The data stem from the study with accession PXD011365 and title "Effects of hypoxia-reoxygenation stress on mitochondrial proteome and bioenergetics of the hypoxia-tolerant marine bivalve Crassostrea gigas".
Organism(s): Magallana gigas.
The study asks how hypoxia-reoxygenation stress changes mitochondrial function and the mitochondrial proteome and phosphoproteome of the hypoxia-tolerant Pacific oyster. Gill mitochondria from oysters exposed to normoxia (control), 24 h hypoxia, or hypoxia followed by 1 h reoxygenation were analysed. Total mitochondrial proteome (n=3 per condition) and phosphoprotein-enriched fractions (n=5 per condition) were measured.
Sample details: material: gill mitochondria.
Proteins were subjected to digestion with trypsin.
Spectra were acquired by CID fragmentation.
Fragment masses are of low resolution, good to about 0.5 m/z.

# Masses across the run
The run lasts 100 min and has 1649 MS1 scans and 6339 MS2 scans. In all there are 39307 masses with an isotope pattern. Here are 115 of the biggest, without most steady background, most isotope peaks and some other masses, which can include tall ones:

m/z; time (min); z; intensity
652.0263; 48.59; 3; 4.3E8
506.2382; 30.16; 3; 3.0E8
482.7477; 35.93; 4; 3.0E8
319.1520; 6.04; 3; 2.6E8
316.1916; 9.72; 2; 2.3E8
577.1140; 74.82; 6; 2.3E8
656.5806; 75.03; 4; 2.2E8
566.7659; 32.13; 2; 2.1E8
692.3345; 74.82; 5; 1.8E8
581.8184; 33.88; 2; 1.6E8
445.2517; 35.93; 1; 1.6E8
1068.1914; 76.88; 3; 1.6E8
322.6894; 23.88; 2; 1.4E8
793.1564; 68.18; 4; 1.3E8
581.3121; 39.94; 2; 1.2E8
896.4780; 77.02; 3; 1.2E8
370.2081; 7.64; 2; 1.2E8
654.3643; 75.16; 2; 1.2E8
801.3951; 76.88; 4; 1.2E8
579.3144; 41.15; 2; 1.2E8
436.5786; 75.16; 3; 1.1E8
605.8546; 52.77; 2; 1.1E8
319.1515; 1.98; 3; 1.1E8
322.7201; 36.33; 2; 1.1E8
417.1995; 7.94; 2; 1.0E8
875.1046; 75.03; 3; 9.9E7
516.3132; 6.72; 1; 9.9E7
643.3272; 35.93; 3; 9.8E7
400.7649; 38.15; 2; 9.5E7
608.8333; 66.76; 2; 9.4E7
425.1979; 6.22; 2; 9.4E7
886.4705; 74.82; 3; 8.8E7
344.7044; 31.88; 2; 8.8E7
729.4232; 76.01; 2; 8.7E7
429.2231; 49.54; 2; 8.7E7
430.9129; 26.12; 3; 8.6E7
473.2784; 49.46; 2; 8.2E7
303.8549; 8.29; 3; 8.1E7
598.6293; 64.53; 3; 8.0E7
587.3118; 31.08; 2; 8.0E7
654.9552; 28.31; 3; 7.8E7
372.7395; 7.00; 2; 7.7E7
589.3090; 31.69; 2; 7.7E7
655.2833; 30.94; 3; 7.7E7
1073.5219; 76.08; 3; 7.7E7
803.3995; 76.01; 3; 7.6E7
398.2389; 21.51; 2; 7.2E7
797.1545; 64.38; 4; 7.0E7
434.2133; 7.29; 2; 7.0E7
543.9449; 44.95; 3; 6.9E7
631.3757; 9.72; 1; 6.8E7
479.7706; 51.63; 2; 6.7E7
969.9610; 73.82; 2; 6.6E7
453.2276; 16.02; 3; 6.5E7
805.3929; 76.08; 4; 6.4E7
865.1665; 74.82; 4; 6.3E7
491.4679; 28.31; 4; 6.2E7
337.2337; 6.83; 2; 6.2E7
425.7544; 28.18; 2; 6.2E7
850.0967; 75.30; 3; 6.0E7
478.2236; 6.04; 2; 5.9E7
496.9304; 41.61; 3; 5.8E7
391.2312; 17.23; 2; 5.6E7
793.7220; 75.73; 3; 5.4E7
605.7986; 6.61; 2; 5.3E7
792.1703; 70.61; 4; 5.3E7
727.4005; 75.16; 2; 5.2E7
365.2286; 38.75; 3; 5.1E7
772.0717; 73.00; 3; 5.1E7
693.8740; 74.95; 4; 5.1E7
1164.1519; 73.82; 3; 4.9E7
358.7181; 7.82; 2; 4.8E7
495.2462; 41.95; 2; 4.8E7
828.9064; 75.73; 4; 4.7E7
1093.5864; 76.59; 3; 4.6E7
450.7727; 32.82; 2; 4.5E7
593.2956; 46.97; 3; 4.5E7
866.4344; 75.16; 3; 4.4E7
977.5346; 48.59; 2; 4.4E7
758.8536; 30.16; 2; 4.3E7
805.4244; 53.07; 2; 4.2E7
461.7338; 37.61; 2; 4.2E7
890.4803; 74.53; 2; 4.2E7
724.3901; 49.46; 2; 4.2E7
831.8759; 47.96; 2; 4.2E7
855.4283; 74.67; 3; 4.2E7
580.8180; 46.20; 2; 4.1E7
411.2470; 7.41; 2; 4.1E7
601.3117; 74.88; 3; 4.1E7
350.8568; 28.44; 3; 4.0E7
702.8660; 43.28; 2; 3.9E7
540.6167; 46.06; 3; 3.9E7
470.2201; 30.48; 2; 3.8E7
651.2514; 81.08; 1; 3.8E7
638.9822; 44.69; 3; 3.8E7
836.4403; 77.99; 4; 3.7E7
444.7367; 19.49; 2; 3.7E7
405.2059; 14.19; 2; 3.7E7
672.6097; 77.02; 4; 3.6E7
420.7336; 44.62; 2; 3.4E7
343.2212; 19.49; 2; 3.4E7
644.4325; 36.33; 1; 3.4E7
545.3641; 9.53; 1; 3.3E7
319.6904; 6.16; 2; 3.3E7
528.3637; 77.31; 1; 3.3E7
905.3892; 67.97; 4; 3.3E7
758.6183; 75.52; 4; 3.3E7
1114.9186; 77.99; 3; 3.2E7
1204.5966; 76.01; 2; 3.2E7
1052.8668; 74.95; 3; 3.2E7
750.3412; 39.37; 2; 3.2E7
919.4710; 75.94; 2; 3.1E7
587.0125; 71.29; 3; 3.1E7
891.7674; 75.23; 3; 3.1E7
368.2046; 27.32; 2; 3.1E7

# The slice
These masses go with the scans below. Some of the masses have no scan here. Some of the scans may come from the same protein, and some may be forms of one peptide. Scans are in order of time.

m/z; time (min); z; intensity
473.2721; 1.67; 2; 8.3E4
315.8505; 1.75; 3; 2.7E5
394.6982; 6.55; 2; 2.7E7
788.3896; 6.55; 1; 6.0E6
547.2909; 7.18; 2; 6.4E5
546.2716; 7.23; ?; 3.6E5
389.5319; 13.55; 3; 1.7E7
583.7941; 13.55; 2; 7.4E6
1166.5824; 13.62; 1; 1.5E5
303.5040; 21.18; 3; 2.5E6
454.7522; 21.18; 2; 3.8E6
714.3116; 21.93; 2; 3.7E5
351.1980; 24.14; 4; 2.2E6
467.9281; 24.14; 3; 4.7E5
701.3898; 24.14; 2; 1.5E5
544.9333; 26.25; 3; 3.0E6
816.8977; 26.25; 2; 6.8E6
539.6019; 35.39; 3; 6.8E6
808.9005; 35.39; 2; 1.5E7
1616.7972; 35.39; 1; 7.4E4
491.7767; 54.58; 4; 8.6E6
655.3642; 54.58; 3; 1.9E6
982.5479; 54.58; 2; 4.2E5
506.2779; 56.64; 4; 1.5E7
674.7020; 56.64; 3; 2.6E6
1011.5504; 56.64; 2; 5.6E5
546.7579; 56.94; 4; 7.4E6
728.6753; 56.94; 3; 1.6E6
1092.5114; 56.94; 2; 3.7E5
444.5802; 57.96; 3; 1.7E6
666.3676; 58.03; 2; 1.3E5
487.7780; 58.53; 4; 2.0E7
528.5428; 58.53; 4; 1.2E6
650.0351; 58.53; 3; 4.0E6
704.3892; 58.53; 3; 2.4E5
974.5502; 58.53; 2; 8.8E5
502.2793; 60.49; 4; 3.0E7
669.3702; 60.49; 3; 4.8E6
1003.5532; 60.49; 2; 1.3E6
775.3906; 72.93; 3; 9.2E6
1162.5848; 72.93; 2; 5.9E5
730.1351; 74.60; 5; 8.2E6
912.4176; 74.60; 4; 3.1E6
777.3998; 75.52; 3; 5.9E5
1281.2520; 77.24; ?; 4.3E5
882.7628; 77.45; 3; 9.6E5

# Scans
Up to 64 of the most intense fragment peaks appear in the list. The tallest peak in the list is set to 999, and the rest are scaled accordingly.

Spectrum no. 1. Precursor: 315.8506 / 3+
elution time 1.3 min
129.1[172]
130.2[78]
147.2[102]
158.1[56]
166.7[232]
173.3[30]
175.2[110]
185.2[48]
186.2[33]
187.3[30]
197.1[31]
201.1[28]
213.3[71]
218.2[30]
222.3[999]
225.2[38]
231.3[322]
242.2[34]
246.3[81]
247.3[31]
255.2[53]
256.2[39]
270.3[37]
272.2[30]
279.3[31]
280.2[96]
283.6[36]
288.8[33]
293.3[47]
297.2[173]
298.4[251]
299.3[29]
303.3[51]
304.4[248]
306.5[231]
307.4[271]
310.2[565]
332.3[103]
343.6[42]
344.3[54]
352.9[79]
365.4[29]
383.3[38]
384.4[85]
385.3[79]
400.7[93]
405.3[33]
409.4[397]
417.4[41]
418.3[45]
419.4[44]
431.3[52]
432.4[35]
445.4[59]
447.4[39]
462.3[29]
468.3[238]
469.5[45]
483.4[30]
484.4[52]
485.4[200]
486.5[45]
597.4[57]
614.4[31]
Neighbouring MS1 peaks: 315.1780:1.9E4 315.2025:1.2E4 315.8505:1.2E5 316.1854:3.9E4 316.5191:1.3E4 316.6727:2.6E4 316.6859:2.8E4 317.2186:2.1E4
Labelled peaks:
m/z 147.2: y1 +K
m/z 332.3: y3 +GK
m/z 166.7: y3^2+
m/z 231.3: y4^2+ +E
m/z 409.4: y7^2+ +IQD
m/z 242.2: b2 +KI
m/z 485.4: b4 +QD
m/z 614.4: b5 +E
m/z 129.1: y1-H2O
m/z 222.3: y4-H2O^2+
m/z 310.2: parent-H2O^3+
m/z 486.5: b4 iso1
Likeliest peptide: KIQDEGKK (0.95)
Source protein: Protein disulfide-isomerase (A0A8W8I1E8, Magallana gigas)

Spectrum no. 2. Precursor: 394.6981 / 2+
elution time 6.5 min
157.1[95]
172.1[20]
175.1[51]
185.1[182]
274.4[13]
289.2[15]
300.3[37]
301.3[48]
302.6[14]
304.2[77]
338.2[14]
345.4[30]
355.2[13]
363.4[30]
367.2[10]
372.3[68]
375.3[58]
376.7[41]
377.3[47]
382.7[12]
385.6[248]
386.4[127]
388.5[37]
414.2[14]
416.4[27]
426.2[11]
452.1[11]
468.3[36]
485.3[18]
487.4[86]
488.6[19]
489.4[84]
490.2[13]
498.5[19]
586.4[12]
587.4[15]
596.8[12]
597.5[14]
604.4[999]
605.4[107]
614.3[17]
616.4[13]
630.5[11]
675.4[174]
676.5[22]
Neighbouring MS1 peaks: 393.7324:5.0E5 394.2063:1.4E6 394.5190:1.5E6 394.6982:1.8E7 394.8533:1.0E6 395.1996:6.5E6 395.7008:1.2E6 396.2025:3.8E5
Labelled peaks:
m/z 175.1: y1 +R
m/z 304.2: y2 +E
m/z 375.3: y3 +A
m/z 489.4: y4 +N
m/z 604.4: y5 +D
m/z 675.4: y6 +A
m/z 185.1: b2 +LA
m/z 300.3: b3 +D
m/z 468.3: b5-NH3
m/z 157.1: y1-H2O or a2
m/z 385.6: parent-H2O^2+
m/z 490.2: y4 iso1
m/z 605.4: y5 iso1
m/z 676.5: y6 iso1
Likeliest peptide: LADNAER (0.99)
Source protein: Ornithine aminotransferase (A0A8W8IR71, Magallana gigas)

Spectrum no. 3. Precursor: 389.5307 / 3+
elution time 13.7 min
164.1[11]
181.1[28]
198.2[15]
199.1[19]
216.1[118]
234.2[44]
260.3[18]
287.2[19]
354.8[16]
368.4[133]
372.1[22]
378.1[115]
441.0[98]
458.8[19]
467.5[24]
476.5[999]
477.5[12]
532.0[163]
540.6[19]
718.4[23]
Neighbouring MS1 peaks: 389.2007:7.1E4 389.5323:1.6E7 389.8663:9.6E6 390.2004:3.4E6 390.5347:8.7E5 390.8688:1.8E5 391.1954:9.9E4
Labelled peaks:
m/z 234.2: y2 +SK
m/z 441.0: y7^2+
m/z 476.5: y8^2+ +A
m/z 216.1: b2 +SQ
Likeliest peptide: SQAVFDRESK (0.99)
Source protein: Ornithine aminotransferase (A0A8W8IR71, Magallana gigas)

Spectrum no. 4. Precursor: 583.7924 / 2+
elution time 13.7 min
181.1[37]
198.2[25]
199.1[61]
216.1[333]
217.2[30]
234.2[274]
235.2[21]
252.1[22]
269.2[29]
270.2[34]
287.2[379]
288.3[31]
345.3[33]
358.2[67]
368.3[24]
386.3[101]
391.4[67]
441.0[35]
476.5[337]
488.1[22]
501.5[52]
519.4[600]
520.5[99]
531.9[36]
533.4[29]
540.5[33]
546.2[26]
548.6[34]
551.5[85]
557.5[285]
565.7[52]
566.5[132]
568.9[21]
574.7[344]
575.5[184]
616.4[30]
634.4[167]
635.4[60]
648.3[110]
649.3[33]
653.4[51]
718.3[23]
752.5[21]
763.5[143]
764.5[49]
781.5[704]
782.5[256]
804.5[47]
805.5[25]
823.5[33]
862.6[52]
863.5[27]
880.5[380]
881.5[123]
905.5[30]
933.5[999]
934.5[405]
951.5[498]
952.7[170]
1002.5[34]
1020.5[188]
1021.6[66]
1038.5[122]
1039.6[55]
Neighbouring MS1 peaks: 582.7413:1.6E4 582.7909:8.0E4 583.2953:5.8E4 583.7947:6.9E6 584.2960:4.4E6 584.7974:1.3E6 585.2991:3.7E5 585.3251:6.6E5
The same neutral mass as scan 3, at another charge and at about the same time. Shared peaks include scan 3's b2, y2 and y8^2+.
Labelled peaks:
m/z 234.2: y2 +SK
m/z 519.4: y4 +RE
m/z 634.4: y5 +D
m/z 781.5: y6 +F
m/z 391.4: y6^2+
m/z 880.5: y7 +V
m/z 951.5: y8 +A
m/z 476.5: y8^2+
m/z 540.5: y9^2+ +Q
m/z 216.1: b2 +SQ
m/z 287.2: b3 +A
m/z 386.3: b4 +V
m/z 533.4: b5 +F
m/z 648.3: b6 +D
m/z 804.5: b7 +R
m/z 933.5: b8 +E
m/z 1020.5: b9 +S
m/z 345.3: y3-H2O
m/z 616.4: y5-H2O
m/z 763.5: y6-H2O
m/z 198.2: b2-H2O
m/z 199.1: b2-NH3
m/z 269.2: b3-H2O
m/z 270.2: b3-NH3
m/z 368.3: b4-H2O
m/z 1002.5: b9-H2O
m/z 358.2: a4
m/z 905.5: a8
m/z 574.7: parent-H2O^2+
m/z 520.5: y4 iso1
m/z 635.4: y5 iso1
m/z 649.3: b6 iso1
m/z 782.5: y6 iso1
m/z 805.5: b7 iso1
m/z 881.5: y7 iso1
m/z 934.5: b8 iso1
m/z 952.7: y8 iso1
m/z 1021.6: b9 iso1
Likeliest peptide: SQAVFDRESK (0.99)
Source protein: Ornithine aminotransferase (A0A8W8IR71, Magallana gigas)

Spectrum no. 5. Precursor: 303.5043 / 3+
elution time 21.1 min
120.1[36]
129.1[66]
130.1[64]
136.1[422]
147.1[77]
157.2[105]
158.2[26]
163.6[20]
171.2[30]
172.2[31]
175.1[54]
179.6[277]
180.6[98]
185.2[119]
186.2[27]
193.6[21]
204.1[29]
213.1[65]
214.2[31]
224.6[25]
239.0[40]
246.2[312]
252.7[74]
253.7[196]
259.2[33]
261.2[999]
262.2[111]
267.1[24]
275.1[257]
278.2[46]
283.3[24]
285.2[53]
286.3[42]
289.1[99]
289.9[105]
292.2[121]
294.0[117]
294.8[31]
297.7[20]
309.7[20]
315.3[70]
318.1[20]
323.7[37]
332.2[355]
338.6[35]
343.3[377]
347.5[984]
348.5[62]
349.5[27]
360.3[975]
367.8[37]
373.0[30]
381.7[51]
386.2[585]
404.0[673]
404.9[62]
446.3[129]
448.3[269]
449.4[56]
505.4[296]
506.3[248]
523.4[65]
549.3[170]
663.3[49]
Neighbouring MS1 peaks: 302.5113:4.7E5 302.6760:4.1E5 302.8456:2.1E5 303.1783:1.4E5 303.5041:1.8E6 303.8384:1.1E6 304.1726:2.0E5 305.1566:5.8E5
Labelled peaks:
m/z 147.1: y1 +K
m/z 246.2: y2 +V
m/z 360.3: y3 +N
m/z 523.4: y4 +Y
m/z 315.3: b2 +KW
m/z 386.2: b3 +A
m/z 549.3: b4 +Y
m/z 275.1: b4^2+
m/z 663.3: b5 +N
m/z 332.2: b5^2+
m/z 136.1: Y immonium
Likeliest peptide: KWAYNVK (0.95)
Source protein: Ornithine aminotransferase (A0A8W8IR71, Magallana gigas)

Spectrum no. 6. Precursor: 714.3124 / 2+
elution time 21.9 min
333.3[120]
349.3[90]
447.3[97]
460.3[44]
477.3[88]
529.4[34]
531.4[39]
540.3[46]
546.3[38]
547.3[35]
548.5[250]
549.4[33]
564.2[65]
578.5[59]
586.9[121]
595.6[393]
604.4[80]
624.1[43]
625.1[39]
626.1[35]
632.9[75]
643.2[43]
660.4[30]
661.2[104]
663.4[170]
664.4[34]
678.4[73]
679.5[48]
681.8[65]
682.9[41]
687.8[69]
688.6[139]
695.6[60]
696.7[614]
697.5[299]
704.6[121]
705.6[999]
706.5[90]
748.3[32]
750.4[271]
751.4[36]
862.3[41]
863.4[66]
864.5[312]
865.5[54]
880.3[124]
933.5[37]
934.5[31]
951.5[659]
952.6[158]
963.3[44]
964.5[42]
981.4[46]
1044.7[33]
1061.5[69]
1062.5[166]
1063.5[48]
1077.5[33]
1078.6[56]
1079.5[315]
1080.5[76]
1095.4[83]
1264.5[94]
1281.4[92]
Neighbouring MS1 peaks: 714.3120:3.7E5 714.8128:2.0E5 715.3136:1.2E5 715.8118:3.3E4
Labelled peaks:
m/z 333.3: y2 +WK
m/z 447.3: y3 +N
m/z 548.5: y4 +T
m/z 663.4: y5 +D
m/z 750.4: y6 +S
m/z 864.5: y7 +N
m/z 951.5: y8 +S
m/z 1079.5: y9 +Q
m/z 540.3: y9^2+
m/z 604.4: y10^2+ +Q
m/z 632.9: y11^2+ +G
m/z 349.3: b3 +YGQ
m/z 477.3: b4 +Q
m/z 564.2: b5 +S
m/z 678.4: b6 +N
m/z 880.3: b8 +SD
m/z 981.4: b9 +T
m/z 1095.4: b10 +N
m/z 1281.4: b11 +W
m/z 933.5: y8-H2O
m/z 1061.5: y9-H2O
m/z 1062.5: y9-NH3
m/z 595.6: y10-H2O^2+
m/z 460.3: b4-NH3
m/z 546.3: b5-H2O
m/z 660.4: b6-H2O
m/z 661.2: b6-NH3
m/z 748.3: b7-NH3
m/z 862.3: b8-H2O
m/z 863.4: b8-NH3
m/z 1077.5: b10-H2O
m/z 1078.6: b10-NH3
m/z 1264.5: y11 or b11-NH3
m/z 705.6: parent-H2O^2+
m/z 549.4: y4 iso1
m/z 664.4: y5 iso1
m/z 751.4: y6 iso1
m/z 865.5: y7 iso1
m/z 952.6: y8 iso1
m/z 1063.5: y9-NH3 iso1
m/z 1080.5: y9 iso1
Likeliest peptide: YGQQSNSDTNWK (0.99)
Source protein: Metalloendopeptidase (A0A8W8NQB6, Magallana gigas)

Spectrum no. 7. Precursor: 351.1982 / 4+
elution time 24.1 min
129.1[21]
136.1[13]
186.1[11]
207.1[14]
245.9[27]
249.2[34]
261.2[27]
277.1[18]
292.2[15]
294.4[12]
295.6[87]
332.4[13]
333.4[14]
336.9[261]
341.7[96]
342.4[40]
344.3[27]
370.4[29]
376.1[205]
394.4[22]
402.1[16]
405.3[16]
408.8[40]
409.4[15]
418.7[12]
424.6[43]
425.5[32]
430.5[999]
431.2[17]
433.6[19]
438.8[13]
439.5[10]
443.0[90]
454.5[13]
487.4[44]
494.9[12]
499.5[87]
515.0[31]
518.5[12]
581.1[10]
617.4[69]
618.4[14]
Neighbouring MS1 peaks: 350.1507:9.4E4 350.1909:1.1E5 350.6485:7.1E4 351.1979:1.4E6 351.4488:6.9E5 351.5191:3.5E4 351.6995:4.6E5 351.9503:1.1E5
Labelled peaks:
m/z 261.2: y2 +NK
m/z 487.4: y4 +PE
m/z 336.9: y6^2+ +GK
m/z 443.0: y8^2+ +PD
m/z 295.6: y8^3+
m/z 499.5: y9^2+ +I
m/z 376.1: y10^3+ +K
m/z 430.5: y11^3+ +Y
m/z 129.1: y1-H2O
m/z 249.2: a2
Likeliest peptide: IYKIPDGKPENK (0.99)
Source protein: Inorganic pyrophosphatase (CGI_10027722, K1Q3F4, Magallana gigas)

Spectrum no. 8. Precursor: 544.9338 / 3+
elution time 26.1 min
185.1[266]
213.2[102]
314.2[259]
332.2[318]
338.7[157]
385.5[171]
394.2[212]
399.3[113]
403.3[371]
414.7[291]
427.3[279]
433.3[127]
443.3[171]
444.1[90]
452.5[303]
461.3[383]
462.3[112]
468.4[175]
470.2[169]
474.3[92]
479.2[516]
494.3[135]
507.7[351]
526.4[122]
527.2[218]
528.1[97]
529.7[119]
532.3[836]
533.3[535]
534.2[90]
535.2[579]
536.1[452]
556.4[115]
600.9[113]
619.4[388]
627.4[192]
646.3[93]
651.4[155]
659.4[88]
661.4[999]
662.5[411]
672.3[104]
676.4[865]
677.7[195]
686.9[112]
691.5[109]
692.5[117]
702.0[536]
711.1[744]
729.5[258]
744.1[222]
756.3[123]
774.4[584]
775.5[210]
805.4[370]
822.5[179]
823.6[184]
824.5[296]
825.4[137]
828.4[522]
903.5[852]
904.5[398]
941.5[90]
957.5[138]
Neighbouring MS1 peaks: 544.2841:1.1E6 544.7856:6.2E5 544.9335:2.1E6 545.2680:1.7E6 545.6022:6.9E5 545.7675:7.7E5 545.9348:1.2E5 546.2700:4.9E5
Labelled peaks:
m/z 332.2: y3 +ANK
m/z 433.3: y4 +T
m/z 619.4: y6 +GE
m/z 676.4: y7 +G
m/z 338.7: y7^2+
m/z 805.4: y8 +E
m/z 403.3: y8^2+
m/z 711.1: y14^2+
m/z 213.2: b2 +VL
m/z 672.3: b6
m/z 729.5: b7 +G
m/z 828.4: b8 +V
m/z 414.7: b8^2+
m/z 957.5: b9 +E
m/z 479.2: b9^2+
m/z 507.7: b10^2+ +G
m/z 600.9: b12^2+ +GE
m/z 651.4: b13^2+ +T
m/z 686.9: b14^2+ +A
m/z 744.1: b15^2+ +N
m/z 659.4: y7-NH3
Likeliest peptide: VLPM[+15.9949]NTGVEGGETANK (0.99)
Source protein: Ornithine aminotransferase (A0A8W8IR71, Magallana gigas)

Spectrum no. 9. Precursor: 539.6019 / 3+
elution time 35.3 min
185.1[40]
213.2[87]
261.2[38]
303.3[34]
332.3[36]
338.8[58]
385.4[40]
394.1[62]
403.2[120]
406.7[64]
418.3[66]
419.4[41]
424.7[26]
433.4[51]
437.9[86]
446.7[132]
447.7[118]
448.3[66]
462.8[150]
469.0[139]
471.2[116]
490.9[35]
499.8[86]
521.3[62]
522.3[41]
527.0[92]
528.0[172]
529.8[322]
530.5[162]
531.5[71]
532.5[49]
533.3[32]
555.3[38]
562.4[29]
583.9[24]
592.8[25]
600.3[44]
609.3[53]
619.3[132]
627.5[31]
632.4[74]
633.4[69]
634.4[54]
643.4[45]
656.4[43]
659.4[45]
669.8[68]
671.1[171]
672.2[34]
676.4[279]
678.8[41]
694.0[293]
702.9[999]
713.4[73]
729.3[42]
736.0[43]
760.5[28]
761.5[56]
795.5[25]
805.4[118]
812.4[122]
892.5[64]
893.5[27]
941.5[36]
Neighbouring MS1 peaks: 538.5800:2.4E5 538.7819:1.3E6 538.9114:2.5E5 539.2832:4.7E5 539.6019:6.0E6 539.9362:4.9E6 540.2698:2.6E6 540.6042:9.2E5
Against scan 8, this peptide measures about 16.00 Da lighter. Shared peaks include scan 8's b2, y3, y4, y6, y7, y8 and y8^2+. Moved by the same mass, divided by the ion's charge: scan 8's b6 to 656.4, b7 to 713.4, b8 to 812.4, b8^2+ to 406.7, b9 to 941.5.
Labelled peaks:
m/z 261.2: y2 +NK
m/z 332.3: y3 +A
m/z 433.4: y4 +T
m/z 562.4: y5 +E
m/z 619.3: y6 +G
m/z 676.4: y7 +G
m/z 805.4: y8 +E
m/z 403.2: y8^2+
m/z 702.9: y14^2+
m/z 213.2: b2 +VL
m/z 555.3: b5 +PMN
m/z 656.4: b6 +T
m/z 713.4: b7 +G
m/z 812.4: b8 +V
m/z 406.7: b8^2+
m/z 941.5: b9 +E
m/z 471.2: b9^2+
m/z 499.8: b10^2+ +G
m/z 592.8: b12^2+ +GE
m/z 643.4: b13^2+ +T
m/z 694.0: y14-H2O^2+
m/z 795.5: b8-NH3
Likeliest peptide: VLPMNTGVEGGETANK (0.99)
Source protein: Ornithine aminotransferase (A0A8W8IR71, Magallana gigas)

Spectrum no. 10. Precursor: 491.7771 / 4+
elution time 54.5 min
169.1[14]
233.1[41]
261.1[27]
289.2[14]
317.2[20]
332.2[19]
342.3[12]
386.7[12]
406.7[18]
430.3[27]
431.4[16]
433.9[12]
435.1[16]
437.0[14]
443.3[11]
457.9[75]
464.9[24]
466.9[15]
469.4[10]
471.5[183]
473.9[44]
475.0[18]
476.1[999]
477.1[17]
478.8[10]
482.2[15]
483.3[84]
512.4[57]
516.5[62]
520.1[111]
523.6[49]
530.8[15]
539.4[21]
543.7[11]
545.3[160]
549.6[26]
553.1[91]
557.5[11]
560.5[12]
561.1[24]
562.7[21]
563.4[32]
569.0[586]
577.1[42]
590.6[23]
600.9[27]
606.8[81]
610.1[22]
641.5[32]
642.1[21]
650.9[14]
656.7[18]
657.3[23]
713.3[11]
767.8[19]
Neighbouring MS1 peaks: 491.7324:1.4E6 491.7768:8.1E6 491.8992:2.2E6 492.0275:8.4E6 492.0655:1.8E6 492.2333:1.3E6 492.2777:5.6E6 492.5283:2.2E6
Labelled peaks:
m/z 317.2: y3 +LGK
m/z 430.3: y4 +I
m/z 577.1: y11^2+
m/z 641.5: y12^2+ +E
m/z 545.3: y15^3+ +VDH
m/z 569.0: y16^3+ +A
m/z 261.1: b2 +M[+15.9949]L
m/z 233.1: a2
m/z 606.8: b17^3+ or y17^3+
Likeliest peptide: M[+15.9949]LAVDHEGVKPDILILGK (0.99)
Source protein: a variant or close relative of Ornithine aminotransferase (A0A8W8IR71, Magallana gigas)

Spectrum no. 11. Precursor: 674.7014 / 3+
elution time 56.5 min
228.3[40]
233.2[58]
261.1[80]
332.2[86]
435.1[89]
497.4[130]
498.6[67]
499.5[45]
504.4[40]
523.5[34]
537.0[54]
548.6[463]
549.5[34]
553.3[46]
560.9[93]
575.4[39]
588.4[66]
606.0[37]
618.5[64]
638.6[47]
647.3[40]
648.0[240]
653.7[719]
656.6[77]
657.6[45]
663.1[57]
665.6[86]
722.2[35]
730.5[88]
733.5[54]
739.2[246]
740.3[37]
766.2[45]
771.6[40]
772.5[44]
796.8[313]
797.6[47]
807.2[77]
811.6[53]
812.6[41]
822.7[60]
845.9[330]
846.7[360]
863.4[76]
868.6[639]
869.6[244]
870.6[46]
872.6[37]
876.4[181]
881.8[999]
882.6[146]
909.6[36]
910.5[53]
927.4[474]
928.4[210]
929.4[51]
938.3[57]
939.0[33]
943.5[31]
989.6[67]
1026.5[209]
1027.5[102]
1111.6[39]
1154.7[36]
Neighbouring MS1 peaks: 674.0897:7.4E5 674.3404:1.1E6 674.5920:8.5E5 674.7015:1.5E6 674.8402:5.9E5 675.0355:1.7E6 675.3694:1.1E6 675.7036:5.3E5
Labelled peaks:
m/z 656.6: y6
m/z 771.6: y7 +D
m/z 868.6: y8 +P
m/z 435.1: y8^2+
m/z 548.6: y10^2+ +VK
m/z 606.0: y11^2+ +D
m/z 739.2: y13^2+ +HE
m/z 845.9: y15^2+ +VD
m/z 881.8: y16^2+ +A
m/z 261.1: b2 +M[+15.9949]L
m/z 332.2: b3 +A
m/z 927.4: b8
m/z 1026.5: b9 +V
m/z 1154.7: b10 +K
m/z 638.6: y6-H2O
m/z 233.2: a2
m/z 796.8: y14^2+ or b14^2+
m/z 869.6: y8 iso1
m/z 928.4: b8 iso1
m/z 1027.5: b9 iso1
Likeliest peptide: M[+15.9949]LAVDHEDVKPDILILGK (0.99)
Source protein: Ornithine aminotransferase (A0A8W8IR71, Magallana gigas)

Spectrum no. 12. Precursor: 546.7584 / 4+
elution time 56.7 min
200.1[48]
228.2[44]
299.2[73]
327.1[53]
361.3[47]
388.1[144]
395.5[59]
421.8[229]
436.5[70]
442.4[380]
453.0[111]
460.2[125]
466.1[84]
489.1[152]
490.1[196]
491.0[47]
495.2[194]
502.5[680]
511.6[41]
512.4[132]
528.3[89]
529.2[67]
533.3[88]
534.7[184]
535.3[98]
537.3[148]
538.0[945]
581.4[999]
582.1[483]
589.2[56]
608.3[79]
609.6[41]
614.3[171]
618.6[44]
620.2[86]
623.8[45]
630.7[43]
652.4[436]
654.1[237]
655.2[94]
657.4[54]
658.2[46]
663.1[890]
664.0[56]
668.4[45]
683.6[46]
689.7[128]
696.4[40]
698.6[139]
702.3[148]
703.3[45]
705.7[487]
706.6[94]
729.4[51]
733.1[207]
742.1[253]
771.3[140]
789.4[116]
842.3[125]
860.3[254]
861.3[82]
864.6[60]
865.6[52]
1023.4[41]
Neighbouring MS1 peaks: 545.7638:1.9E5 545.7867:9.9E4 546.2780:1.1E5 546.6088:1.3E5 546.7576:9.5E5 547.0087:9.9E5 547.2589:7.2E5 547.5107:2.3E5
Labelled peaks:
m/z 453.0: y8^2+
m/z 502.5: y9^2+ +V
m/z 538.0: y10^2+ +A
m/z 581.4: y11^2+ +S
m/z 388.1: y11^3+
m/z 663.1: y12^2+ +Y
m/z 442.4: y12^3+
m/z 698.6: y13^2+ +A
m/z 466.1: y13^3+
m/z 742.1: y14^2+ +S
m/z 495.2: y14^3+
m/z 620.2: y17^3+ +DFL
m/z 327.1: b2 +YY
m/z 589.2: b4 +DF
m/z 702.3: b5 +L
m/z 789.4: b6 +S
m/z 860.3: b7 +A
m/z 1023.4: b8 +Y
m/z 512.4: b8^2+
m/z 733.1: y14-H2O^2+
m/z 771.3: b6-H2O
m/z 842.3: b7-H2O
m/z 299.2: a2
m/z 703.3: b5 iso1
m/z 861.3: b7 iso1
Likeliest peptide: YYDFLSAYSAVNQGHSHPK (0.99)
Source protein: Ornithine aminotransferase (A0A8W8IR71, Magallana gigas)

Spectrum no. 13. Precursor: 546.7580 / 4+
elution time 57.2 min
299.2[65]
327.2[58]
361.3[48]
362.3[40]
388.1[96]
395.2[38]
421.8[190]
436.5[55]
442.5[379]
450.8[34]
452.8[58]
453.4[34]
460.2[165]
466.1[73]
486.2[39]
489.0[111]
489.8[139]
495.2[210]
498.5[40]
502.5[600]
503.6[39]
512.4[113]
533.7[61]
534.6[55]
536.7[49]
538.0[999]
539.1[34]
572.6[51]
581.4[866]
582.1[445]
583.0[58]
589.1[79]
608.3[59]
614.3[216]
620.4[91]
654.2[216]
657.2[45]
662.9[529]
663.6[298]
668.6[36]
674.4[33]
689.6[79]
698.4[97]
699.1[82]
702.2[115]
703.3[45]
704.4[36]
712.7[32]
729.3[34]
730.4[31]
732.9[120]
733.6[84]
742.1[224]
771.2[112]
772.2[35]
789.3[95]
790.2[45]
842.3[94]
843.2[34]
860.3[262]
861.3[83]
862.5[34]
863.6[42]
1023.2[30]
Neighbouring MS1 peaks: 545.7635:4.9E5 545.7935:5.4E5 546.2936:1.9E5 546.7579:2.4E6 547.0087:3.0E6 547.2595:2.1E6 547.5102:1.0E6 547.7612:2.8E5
The same precursor as scan 12. The peaks in common include that scan's y9^2+, y10^2+, y11^2+, y11^3+, y12^2+, y12^3+, y14^2+ and y14^3+.
Labelled peaks:
m/z 502.5: y9^2+
m/z 538.0: y10^2+ +A
m/z 581.4: y11^2+ +S
m/z 388.1: y11^3+
m/z 662.9: y12^2+ +Y
m/z 442.5: y12^3+
m/z 742.1: y14^2+ +SA
m/z 495.2: y14^3+
m/z 327.2: b2 +YY
m/z 589.1: b4 +DF
m/z 702.2: b5 +L
m/z 789.3: b6 +S
m/z 860.3: b7 +A
m/z 512.4: b8^2+ +Y
m/z 732.9: y14-H2O^2+
m/z 771.2: b6-H2O
m/z 842.3: b7-H2O
m/z 582.1: y16^3+ or b10-H2O^2+
m/z 703.3: b5 iso1
m/z 772.2: b6-H2O iso1
m/z 790.2: b6 iso1
m/z 843.2: b7-H2O iso1
m/z 861.3: b7 iso1
Likeliest peptide: YYDFLSAYSAVNQGHSHPK (0.99)
Source protein: Ornithine aminotransferase (A0A8W8IR71, Magallana gigas)

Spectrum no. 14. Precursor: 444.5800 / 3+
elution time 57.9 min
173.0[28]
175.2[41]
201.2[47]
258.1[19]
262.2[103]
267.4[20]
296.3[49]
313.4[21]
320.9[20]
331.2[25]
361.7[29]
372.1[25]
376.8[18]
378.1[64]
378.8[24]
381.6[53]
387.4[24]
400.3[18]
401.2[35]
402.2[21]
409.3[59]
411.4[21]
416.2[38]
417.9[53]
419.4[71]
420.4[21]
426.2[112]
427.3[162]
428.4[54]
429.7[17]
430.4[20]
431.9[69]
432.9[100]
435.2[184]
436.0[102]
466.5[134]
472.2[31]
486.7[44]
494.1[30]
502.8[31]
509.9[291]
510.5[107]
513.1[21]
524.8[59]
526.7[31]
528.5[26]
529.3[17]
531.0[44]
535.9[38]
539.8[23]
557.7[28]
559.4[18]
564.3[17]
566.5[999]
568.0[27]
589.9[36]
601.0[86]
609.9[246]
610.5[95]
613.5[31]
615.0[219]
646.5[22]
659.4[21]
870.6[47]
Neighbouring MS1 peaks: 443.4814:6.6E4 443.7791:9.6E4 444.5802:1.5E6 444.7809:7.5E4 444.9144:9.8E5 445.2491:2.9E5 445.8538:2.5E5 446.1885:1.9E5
Labelled peaks:
m/z 175.2: y1 +R
m/z 262.2: y2 +S
m/z 466.5: y8^2+
m/z 509.9: y9^2+ +S
m/z 566.5: y10^2+ +L
m/z 609.9: y11^2+ +S
m/z 201.2: b2 +LS
m/z 401.2: b4 +LS
m/z 535.9: b10^2+
m/z 601.0: y11-H2O^2+
Likeliest peptide: LSLSGLLDRDSR (0.99)
Source protein: 28S ribosomal protein S9, mitochondrial (A0A8W8JAP3, Magallana gigas)

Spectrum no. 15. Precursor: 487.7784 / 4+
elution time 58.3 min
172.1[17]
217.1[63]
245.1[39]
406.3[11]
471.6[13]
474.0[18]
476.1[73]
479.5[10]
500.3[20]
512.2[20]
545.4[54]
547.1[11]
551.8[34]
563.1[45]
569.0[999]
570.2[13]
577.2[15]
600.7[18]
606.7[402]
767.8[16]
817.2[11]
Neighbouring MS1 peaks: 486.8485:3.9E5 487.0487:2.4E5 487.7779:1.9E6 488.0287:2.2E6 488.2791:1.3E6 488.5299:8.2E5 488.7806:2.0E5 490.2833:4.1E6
Compared with scan 10, the neutral mass is about 15.99 Da lighter. Recurring here: scan 10's y15^3+ and y16^3+. Moved by the same mass: scan 10's b2 to 245.1.
Labelled peaks:
m/z 545.4: y15^3+
m/z 569.0: y16^3+ +A
m/z 606.7: y17^3+ +L
m/z 245.1: b2 +ML
m/z 217.1: a2
Likeliest peptide: MLAVDHEGVKPDILILGK (0.85)
Source protein: a variant or close relative of Ornithine aminotransferase (A0A8W8IR71, Magallana gigas)

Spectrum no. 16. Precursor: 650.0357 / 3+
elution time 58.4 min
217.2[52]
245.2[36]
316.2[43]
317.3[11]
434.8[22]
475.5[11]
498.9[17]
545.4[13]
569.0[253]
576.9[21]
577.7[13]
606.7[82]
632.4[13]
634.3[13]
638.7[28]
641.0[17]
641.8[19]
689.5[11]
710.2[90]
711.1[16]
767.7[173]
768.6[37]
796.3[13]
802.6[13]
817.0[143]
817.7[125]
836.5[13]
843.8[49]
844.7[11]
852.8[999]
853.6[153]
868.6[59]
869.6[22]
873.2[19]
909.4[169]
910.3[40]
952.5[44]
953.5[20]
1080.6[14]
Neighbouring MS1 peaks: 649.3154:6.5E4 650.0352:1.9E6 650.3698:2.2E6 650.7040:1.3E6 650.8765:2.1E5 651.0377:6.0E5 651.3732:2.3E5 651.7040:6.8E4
The same neutral mass as scan 15, in a different charge state and at about the same time. Shared peaks include scan 15's b2, y16^3+ and y17^3+.
Labelled peaks:
m/z 868.6: y8
m/z 434.8: y8^2+
m/z 576.9: y11^2+ +GVK
m/z 710.2: y13^2+ +HE
m/z 767.7: y14^2+ +D
m/z 852.8: y16^2+ +AV
m/z 569.0: y16^3+
m/z 909.4: y17^2+ +L
m/z 606.7: y17^3+
m/z 245.2: b2 +ML
m/z 316.2: b3 +A
m/z 952.5: b9
m/z 1080.6: b10 +K
m/z 217.2: a2
m/z 869.6: y8 iso1
m/z 953.5: b9 iso1
Likeliest peptide: MLAVDHEGVKPDILILGK (0.99)
Source protein: a variant or close relative of Ornithine aminotransferase (A0A8W8IR71, Magallana gigas)

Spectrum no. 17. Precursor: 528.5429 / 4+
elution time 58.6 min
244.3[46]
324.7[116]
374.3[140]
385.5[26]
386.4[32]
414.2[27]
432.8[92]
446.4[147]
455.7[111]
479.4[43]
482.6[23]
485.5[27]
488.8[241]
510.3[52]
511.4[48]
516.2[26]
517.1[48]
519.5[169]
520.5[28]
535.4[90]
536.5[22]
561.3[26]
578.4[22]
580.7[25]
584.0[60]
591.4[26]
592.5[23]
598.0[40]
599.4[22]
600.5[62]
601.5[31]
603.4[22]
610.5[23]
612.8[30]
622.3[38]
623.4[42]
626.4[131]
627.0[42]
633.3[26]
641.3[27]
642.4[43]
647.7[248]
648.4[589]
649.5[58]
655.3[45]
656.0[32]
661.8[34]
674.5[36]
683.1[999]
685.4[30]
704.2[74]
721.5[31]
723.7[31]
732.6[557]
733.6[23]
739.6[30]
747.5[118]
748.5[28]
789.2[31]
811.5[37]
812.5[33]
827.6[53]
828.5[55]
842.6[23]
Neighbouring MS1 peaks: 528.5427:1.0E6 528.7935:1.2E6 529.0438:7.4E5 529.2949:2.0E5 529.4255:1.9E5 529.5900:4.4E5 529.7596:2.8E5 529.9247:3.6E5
Labelled peaks:
m/z 244.3: y2 +PK
m/z 535.4: y4 +YQ
m/z 648.4: y5 +L
m/z 324.7: y5^2+
m/z 647.7: y16^3+
m/z 626.4: b11^2+
m/z 732.6: b13^2+ +IV
m/z 842.6: y7-H2O
m/z 374.3: b7^2+ or y6^2+
m/z 455.7: y11^3+ or b12^3+
m/z 683.1: y11^2+ or b12^2+
m/z 747.5: y6 or b7
m/z 536.5: y4 iso1
m/z 649.5: y5 iso1
Likeliest peptide: AVLDKYGFKNDIVLYQPK (0.99)
Source protein: Protein disulfide-isomerase (A0A8W8I1E8, Magallana gigas)

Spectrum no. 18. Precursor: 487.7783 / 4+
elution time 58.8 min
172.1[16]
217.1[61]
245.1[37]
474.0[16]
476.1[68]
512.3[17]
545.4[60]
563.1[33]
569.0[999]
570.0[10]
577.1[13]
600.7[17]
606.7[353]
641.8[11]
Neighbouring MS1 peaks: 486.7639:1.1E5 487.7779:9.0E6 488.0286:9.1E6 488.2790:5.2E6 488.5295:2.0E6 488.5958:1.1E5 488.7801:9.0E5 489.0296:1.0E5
The same precursor as scan 15 and at about the same time. The peaks in common include scan 15's b2, y15^3+, y16^3+ and y17^3+.
Labelled peaks:
m/z 545.4: y15^3+
m/z 569.0: y16^3+ +A
m/z 606.7: y17^3+ +L
m/z 245.1: b2 +ML
m/z 217.1: a2
Likeliest peptide: MLAVDHEGVKPDILILGK (0.90)
Source protein: a variant or close relative of Ornithine aminotransferase (A0A8W8IR71, Magallana gigas)

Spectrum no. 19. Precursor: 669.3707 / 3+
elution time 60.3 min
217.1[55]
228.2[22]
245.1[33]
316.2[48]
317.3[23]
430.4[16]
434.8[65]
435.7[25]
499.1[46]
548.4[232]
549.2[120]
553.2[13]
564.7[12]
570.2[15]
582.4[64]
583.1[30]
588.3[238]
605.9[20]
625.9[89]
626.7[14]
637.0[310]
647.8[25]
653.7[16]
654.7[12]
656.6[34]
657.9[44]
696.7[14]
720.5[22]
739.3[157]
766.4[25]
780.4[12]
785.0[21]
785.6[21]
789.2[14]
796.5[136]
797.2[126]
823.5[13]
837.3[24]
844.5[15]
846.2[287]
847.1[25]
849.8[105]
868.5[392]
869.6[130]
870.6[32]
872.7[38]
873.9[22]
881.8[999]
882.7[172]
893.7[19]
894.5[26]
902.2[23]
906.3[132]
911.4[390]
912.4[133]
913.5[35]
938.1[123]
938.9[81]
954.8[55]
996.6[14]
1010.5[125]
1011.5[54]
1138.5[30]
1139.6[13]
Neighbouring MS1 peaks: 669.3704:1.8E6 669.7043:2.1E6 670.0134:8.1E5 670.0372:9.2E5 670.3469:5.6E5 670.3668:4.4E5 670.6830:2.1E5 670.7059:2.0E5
Against scan 11, the neutral mass is about 15.99 Da lighter. Shared peaks include that scan's y6, y8, y8^2+, y10^2+, y11^2+, y13^2+, y15^2+ and y16^2+. Moved by the same mass: that scan's b2 to 245.1, b3 to 316.2, b8 to 911.4, b9 to 1010.5, b10 to 1138.5.
Labelled peaks:
m/z 656.6: y6
m/z 868.5: y8 +PD
m/z 434.8: y8^2+
m/z 499.1: y9^2+ +K
m/z 548.4: y10^2+ +V
m/z 605.9: y11^2+ +D
m/z 739.3: y13^2+ +HE
m/z 846.2: y15^2+ +VD
m/z 881.8: y16^2+ +A
m/z 588.3: y16^3+
m/z 938.1: y17^2+ +L
m/z 625.9: y17^3+
m/z 245.1: b2 +ML
m/z 316.2: b3 +A
m/z 911.4: b8
m/z 1010.5: b9 +V
m/z 1138.5: b10 +K
m/z 902.2: b16^2+
m/z 217.1: a2
m/z 796.5: y14^2+ or b7
m/z 869.6: y8 iso1
m/z 912.4: b8 iso1
m/z 1011.5: b9 iso1
m/z 1139.6: b10 iso1
Likeliest peptide: MLAVDHEDVKPDILILGK (0.99)
Source protein: Ornithine aminotransferase (A0A8W8IR71, Magallana gigas)

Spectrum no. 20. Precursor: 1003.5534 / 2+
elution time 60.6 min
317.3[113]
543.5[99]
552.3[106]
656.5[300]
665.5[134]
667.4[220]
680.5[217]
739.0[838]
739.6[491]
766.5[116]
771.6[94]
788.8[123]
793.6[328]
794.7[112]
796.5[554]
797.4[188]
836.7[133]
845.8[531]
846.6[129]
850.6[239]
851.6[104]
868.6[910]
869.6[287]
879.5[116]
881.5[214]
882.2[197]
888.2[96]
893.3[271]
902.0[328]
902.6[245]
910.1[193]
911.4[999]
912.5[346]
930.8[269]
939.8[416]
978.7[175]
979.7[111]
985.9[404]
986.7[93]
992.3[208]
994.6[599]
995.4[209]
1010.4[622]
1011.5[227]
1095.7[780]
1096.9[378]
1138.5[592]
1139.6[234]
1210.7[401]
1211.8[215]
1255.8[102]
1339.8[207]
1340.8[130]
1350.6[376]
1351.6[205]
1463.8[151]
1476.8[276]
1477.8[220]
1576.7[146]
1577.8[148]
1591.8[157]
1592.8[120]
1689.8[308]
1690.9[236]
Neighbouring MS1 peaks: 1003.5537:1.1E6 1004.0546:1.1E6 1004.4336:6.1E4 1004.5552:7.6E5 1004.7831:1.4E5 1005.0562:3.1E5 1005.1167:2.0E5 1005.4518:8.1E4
The same neutral mass as scan 19, at another charge and at about the same time. Recurring here: that scan's b8, b9, b10, b16^2+, y6, y8, y13^2+ and y16^2+.
Labelled peaks:
m/z 317.3: y3 +LGK
m/z 543.5: y5 +LI
m/z 656.5: y6 +I
m/z 771.6: y7 +D
m/z 868.6: y8 +P
m/z 1095.7: y10 +VK
m/z 1210.7: y11 +D
m/z 1339.8: y12 +E
m/z 1476.8: y13 +H
m/z 739.0: y13^2+
m/z 1591.8: y14 +D
m/z 881.5: y16^2+ +AV
m/z 667.4: b6
m/z 911.4: b8 +ED
m/z 1010.4: b9 +V
m/z 1138.5: b10 +K
m/z 1350.6: b12 +PD
m/z 1463.8: b13 +I
m/z 1576.7: b14 +L
m/z 1689.8: b15 +I
m/z 902.0: b16^2+ +L
m/z 850.6: y8-H2O
m/z 978.7: y9-H2O
m/z 893.3: b8-H2O
m/z 796.5: y14^2+ or b7
m/z 845.8: y15^2+ or b15^2+
m/z 994.6: parent-H2O^2+
m/z 851.6: y8-H2O iso1
m/z 869.6: y8 iso1
m/z 912.5: b8 iso1
m/z 979.7: y9-H2O iso1
m/z 1011.5: b9 iso1
m/z 1096.9: y10 iso1
m/z 1139.6: b10 iso1
m/z 1211.8: y11 iso1
m/z 1340.8: y12 iso1
m/z 1351.6: b12 iso1
m/z 1477.8: y13 iso1
m/z 1577.8: b14 iso1
m/z 1592.8: y14 iso1
Likeliest peptide: MLAVDHEDVKPDILILGK (0.99)
Source protein: Ornithine aminotransferase (A0A8W8IR71, Magallana gigas)

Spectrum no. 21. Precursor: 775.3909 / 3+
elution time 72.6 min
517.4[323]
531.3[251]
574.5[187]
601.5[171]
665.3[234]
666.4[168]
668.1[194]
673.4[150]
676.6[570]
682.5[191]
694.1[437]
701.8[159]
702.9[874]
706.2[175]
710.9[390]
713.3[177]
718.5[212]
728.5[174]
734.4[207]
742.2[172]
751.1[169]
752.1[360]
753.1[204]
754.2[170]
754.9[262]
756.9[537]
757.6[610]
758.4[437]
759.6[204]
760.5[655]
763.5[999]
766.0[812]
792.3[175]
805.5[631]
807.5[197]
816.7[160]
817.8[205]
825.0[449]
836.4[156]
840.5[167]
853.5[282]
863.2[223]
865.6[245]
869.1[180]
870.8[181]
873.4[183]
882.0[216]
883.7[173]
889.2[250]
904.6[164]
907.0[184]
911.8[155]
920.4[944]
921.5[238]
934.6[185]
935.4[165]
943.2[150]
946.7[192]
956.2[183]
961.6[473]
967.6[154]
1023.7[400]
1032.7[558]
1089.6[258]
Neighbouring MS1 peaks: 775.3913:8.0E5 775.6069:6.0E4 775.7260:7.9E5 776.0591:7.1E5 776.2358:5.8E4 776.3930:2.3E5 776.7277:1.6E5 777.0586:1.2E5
Against scan 9, the neutral mass is about 707.37 Da heavier. The peaks in common include scan 9's y7, y8 and y14^2+. Shifted by that mass, divided by the ion's charge: that scan's b8^2+ to 760.5 (b14^2+ here), b9^2+ to 825.0 (b15^2+ here), b10^2+ to 853.5 (b16^2+ here), b12^2+ to 946.7 (b18^2+ here).
Labelled peaks:
m/z 676.6: y7
m/z 805.5: y8 +E
m/z 904.6: y9 +V
m/z 961.6: y10 +G
m/z 702.9: y14^2+
m/z 807.5: b7
m/z 682.5: b12^2+
m/z 710.9: b13^2+ +G
m/z 760.5: b14^2+ +V
m/z 825.0: b15^2+ +E
m/z 853.5: b16^2+ +G
m/z 882.0: b17^2+ +G
m/z 946.7: b18^2+ +E
m/z 1089.6: b21^2+ +TAN
m/z 1032.7: y20^2+ or b20^2+
Likeliest peptide: LFGFDKVLPMNTGVEGGETANK (0.99)
Source protein: Ornithine aminotransferase (A0A8W8IR71, Magallana gigas)

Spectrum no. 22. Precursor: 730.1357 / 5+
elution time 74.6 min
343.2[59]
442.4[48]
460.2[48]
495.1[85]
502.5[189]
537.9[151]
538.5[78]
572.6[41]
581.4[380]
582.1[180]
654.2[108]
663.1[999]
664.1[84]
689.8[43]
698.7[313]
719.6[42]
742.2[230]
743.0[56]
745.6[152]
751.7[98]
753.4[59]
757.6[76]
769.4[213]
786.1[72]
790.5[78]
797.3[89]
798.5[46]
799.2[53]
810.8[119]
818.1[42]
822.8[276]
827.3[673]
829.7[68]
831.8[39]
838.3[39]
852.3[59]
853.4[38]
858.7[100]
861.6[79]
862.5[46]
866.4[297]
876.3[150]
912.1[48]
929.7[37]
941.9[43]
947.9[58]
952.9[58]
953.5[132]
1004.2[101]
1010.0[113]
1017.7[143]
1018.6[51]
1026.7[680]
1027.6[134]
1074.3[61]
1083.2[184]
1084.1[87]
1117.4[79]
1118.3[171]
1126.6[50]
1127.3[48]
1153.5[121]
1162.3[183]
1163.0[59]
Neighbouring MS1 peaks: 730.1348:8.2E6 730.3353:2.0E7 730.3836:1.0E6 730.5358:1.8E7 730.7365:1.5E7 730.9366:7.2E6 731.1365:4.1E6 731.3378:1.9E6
Against scan 12, the neutral mass is about 1462.64 Da heavier. Shared peaks include that scan's y9^2+, y10^2+, y11^2+, y12^2+, y13^2+ and y14^2+.
Labelled peaks:
m/z 790.5: y7
m/z 502.5: y9^2+ +VN
m/z 537.9: y10^2+ +A
m/z 581.4: y11^2+ +S
m/z 663.1: y12^2+ +Y
m/z 698.7: y13^2+ +A
m/z 742.2: y14^2+ +S
m/z 929.7: y17^2+ +DFL
m/z 876.3: y23^3+
m/z 343.2: b4
m/z 952.9: b16^2+
m/z 1026.7: b17^2+ +F
m/z 1083.2: b18^2+ +L
m/z 1126.6: b19^2+ +S
Likeliest peptide: GEGVFMWDVDGNRYYDFLSAYSAVNQGHSHPK (0.90)
Source protein: Ornithine aminotransferase (A0A8W8IR71, Magallana gigas)

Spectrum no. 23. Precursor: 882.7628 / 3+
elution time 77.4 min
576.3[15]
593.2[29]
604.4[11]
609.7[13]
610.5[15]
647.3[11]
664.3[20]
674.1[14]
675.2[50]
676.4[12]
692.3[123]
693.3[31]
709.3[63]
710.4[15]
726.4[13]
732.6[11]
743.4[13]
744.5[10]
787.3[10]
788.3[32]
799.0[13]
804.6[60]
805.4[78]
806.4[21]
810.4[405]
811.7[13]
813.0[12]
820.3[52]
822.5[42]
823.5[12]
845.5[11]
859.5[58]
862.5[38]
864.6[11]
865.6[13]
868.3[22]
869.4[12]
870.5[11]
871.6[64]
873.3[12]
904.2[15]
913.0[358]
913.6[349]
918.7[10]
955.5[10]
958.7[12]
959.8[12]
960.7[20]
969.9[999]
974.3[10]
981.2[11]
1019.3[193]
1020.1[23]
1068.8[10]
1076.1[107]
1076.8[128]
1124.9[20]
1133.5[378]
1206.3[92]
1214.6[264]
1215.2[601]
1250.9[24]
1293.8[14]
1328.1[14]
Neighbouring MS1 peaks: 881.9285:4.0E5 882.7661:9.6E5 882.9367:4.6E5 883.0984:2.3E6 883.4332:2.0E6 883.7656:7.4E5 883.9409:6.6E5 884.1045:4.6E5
Labelled peaks:
m/z 820.3: y13^2+
m/z 913.0: y15^2+ +GE
m/z 969.9: y16^2+ +L
m/z 1019.3: y17^2+ +V
m/z 1076.1: y18^2+ +N
m/z 1133.5: y19^2+ +N
m/z 1214.6: y20^2+ +Y
m/z 810.4: y20^3+
m/z 822.5: b7
m/z 1250.9: b21^2+
m/z 593.2: b5-NH3
m/z 692.3: b6-NH3
m/z 805.4: b7-NH3
m/z 862.5: b8-NH3
m/z 693.3: b6-NH3 iso1
m/z 806.4: b7-NH3 iso1
m/z 823.5: b7 iso1
Likeliest peptide: AFYNNVLGEYEEYVTKLFGFDK (0.99)
Source protein: Ornithine aminotransferase (A0A8W8IR71, Magallana gigas)

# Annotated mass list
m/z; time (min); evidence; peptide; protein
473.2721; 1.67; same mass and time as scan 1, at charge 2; KIQDEGKK; Protein disulfide-isomerase (A0A8W8I1E8)
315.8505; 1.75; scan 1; KIQDEGKK; Protein disulfide-isomerase (A0A8W8I1E8)
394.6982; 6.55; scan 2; LADNAER; Ornithine aminotransferase (A0A8W8IR71)
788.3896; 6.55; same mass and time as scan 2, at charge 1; LADNAER; Ornithine aminotransferase (A0A8W8IR71)
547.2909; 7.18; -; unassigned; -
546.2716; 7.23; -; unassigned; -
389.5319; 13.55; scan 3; SQAVFDRESK; Ornithine aminotransferase (A0A8W8IR71)
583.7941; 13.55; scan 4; SQAVFDRESK; Ornithine aminotransferase (A0A8W8IR71)
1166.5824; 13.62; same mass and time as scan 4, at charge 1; SQAVFDRESK; Ornithine aminotransferase (A0A8W8IR71)
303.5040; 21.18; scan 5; KWAYNVK; Ornithine aminotransferase (A0A8W8IR71)
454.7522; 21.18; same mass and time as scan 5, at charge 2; KWAYNVK; Ornithine aminotransferase (A0A8W8IR71)
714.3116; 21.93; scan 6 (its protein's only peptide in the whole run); YGQQSNSDTNWK; Metalloendopeptidase (A0A8W8NQB6) (rests on one peptide)
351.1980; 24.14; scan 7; IYKIPDGKPENK; Inorganic pyrophosphatase (K1Q3F4)
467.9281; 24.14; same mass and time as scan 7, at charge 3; IYKIPDGKPENK; Inorganic pyrophosphatase (K1Q3F4)
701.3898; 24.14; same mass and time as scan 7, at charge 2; IYKIPDGKPENK; Inorganic pyrophosphatase (K1Q3F4)
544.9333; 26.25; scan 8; VLPM[+15.9949]NTGVEGGETANK; Ornithine aminotransferase (A0A8W8IR71)
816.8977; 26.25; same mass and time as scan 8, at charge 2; VLPM[+15.9949]NTGVEGGETANK; Ornithine aminotransferase (A0A8W8IR71)
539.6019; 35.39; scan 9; VLPMNTGVEGGETANK; Ornithine aminotransferase (A0A8W8IR71)
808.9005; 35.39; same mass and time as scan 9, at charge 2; VLPMNTGVEGGETANK; Ornithine aminotransferase (A0A8W8IR71)
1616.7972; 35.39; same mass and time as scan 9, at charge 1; VLPMNTGVEGGETANK; Ornithine aminotransferase (A0A8W8IR71)
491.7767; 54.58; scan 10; M[+15.9949]LAVDHEGVKPDILILGK; a variant or close relative of Ornithine aminotransferase (A0A8W8IR71)
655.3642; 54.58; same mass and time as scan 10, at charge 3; M[+15.9949]LAVDHEGVKPDILILGK; a variant or close relative of Ornithine aminotransferase (A0A8W8IR71)
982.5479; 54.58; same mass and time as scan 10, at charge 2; M[+15.9949]LAVDHEGVKPDILILGK; a variant or close relative of Ornithine aminotransferase (A0A8W8IR71)
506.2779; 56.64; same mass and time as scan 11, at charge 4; M[+15.9949]LAVDHEDVKPDILILGK; Ornithine aminotransferase (A0A8W8IR71)
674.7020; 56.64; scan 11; M[+15.9949]LAVDHEDVKPDILILGK; Ornithine aminotransferase (A0A8W8IR71)
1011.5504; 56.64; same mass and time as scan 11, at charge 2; M[+15.9949]LAVDHEDVKPDILILGK; Ornithine aminotransferase (A0A8W8IR71)
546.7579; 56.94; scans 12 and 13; YYDFLSAYSAVNQGHSHPK; Ornithine aminotransferase (A0A8W8IR71)
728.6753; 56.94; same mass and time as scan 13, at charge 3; YYDFLSAYSAVNQGHSHPK; Ornithine aminotransferase (A0A8W8IR71)
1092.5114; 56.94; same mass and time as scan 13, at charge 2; YYDFLSAYSAVNQGHSHPK; Ornithine aminotransferase (A0A8W8IR71)
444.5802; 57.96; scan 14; LSLSGLLDRDSR; 28S ribosomal protein S9, mitochondrial (A0A8W8JAP3)
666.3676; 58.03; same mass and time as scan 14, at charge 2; LSLSGLLDRDSR; 28S ribosomal protein S9, mitochondrial (A0A8W8JAP3)
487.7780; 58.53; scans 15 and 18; MLAVDHEGVKPDILILGK; a variant or close relative of Ornithine aminotransferase (A0A8W8IR71)
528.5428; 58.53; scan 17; AVLDKYGFKNDIVLYQPK; Protein disulfide-isomerase (A0A8W8I1E8)
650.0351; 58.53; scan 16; MLAVDHEGVKPDILILGK; a variant or close relative of Ornithine aminotransferase (A0A8W8IR71)
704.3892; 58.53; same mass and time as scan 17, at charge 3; AVLDKYGFKNDIVLYQPK; Protein disulfide-isomerase (A0A8W8I1E8)
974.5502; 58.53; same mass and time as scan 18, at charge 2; MLAVDHEGVKPDILILGK; a variant or close relative of Ornithine aminotransferase (A0A8W8IR71)
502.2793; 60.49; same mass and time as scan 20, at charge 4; MLAVDHEDVKPDILILGK; Ornithine aminotransferase (A0A8W8IR71)
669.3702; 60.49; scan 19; MLAVDHEDVKPDILILGK; Ornithine aminotransferase (A0A8W8IR71)
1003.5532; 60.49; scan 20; MLAVDHEDVKPDILILGK; Ornithine aminotransferase (A0A8W8IR71)
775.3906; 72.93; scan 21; LFGFDKVLPMNTGVEGGETANK; Ornithine aminotransferase (A0A8W8IR71)
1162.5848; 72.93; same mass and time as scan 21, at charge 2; LFGFDKVLPMNTGVEGGETANK; Ornithine aminotransferase (A0A8W8IR71)
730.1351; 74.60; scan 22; GEGVFMWDVDGNRYYDFLSAYSAVNQGHSHPK; Ornithine aminotransferase (A0A8W8IR71)
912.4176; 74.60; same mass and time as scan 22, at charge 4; GEGVFMWDVDGNRYYDFLSAYSAVNQGHSHPK; Ornithine aminotransferase (A0A8W8IR71)
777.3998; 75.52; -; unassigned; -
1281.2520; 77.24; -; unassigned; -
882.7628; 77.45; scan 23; AFYNNVLGEYEEYVTKLFGFDK; Ornithine aminotransferase (A0A8W8IR71)

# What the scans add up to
- Scans 1 and 17: 2 peptides of Protein disulfide-isomerase (A0A8W8I1E8, Magallana gigas). These scans cover residues 183-200 and 278-285 of its 492 residues.
- Scans 2, 3, 4, 5, 8, 9, 10, 11, 12, 13, 15, 16, 18, 19, 20, 21, 22 and 23: 10 peptides of Ornithine aminotransferase (A0A8W8IR71, Magallana gigas) or of its close relatives.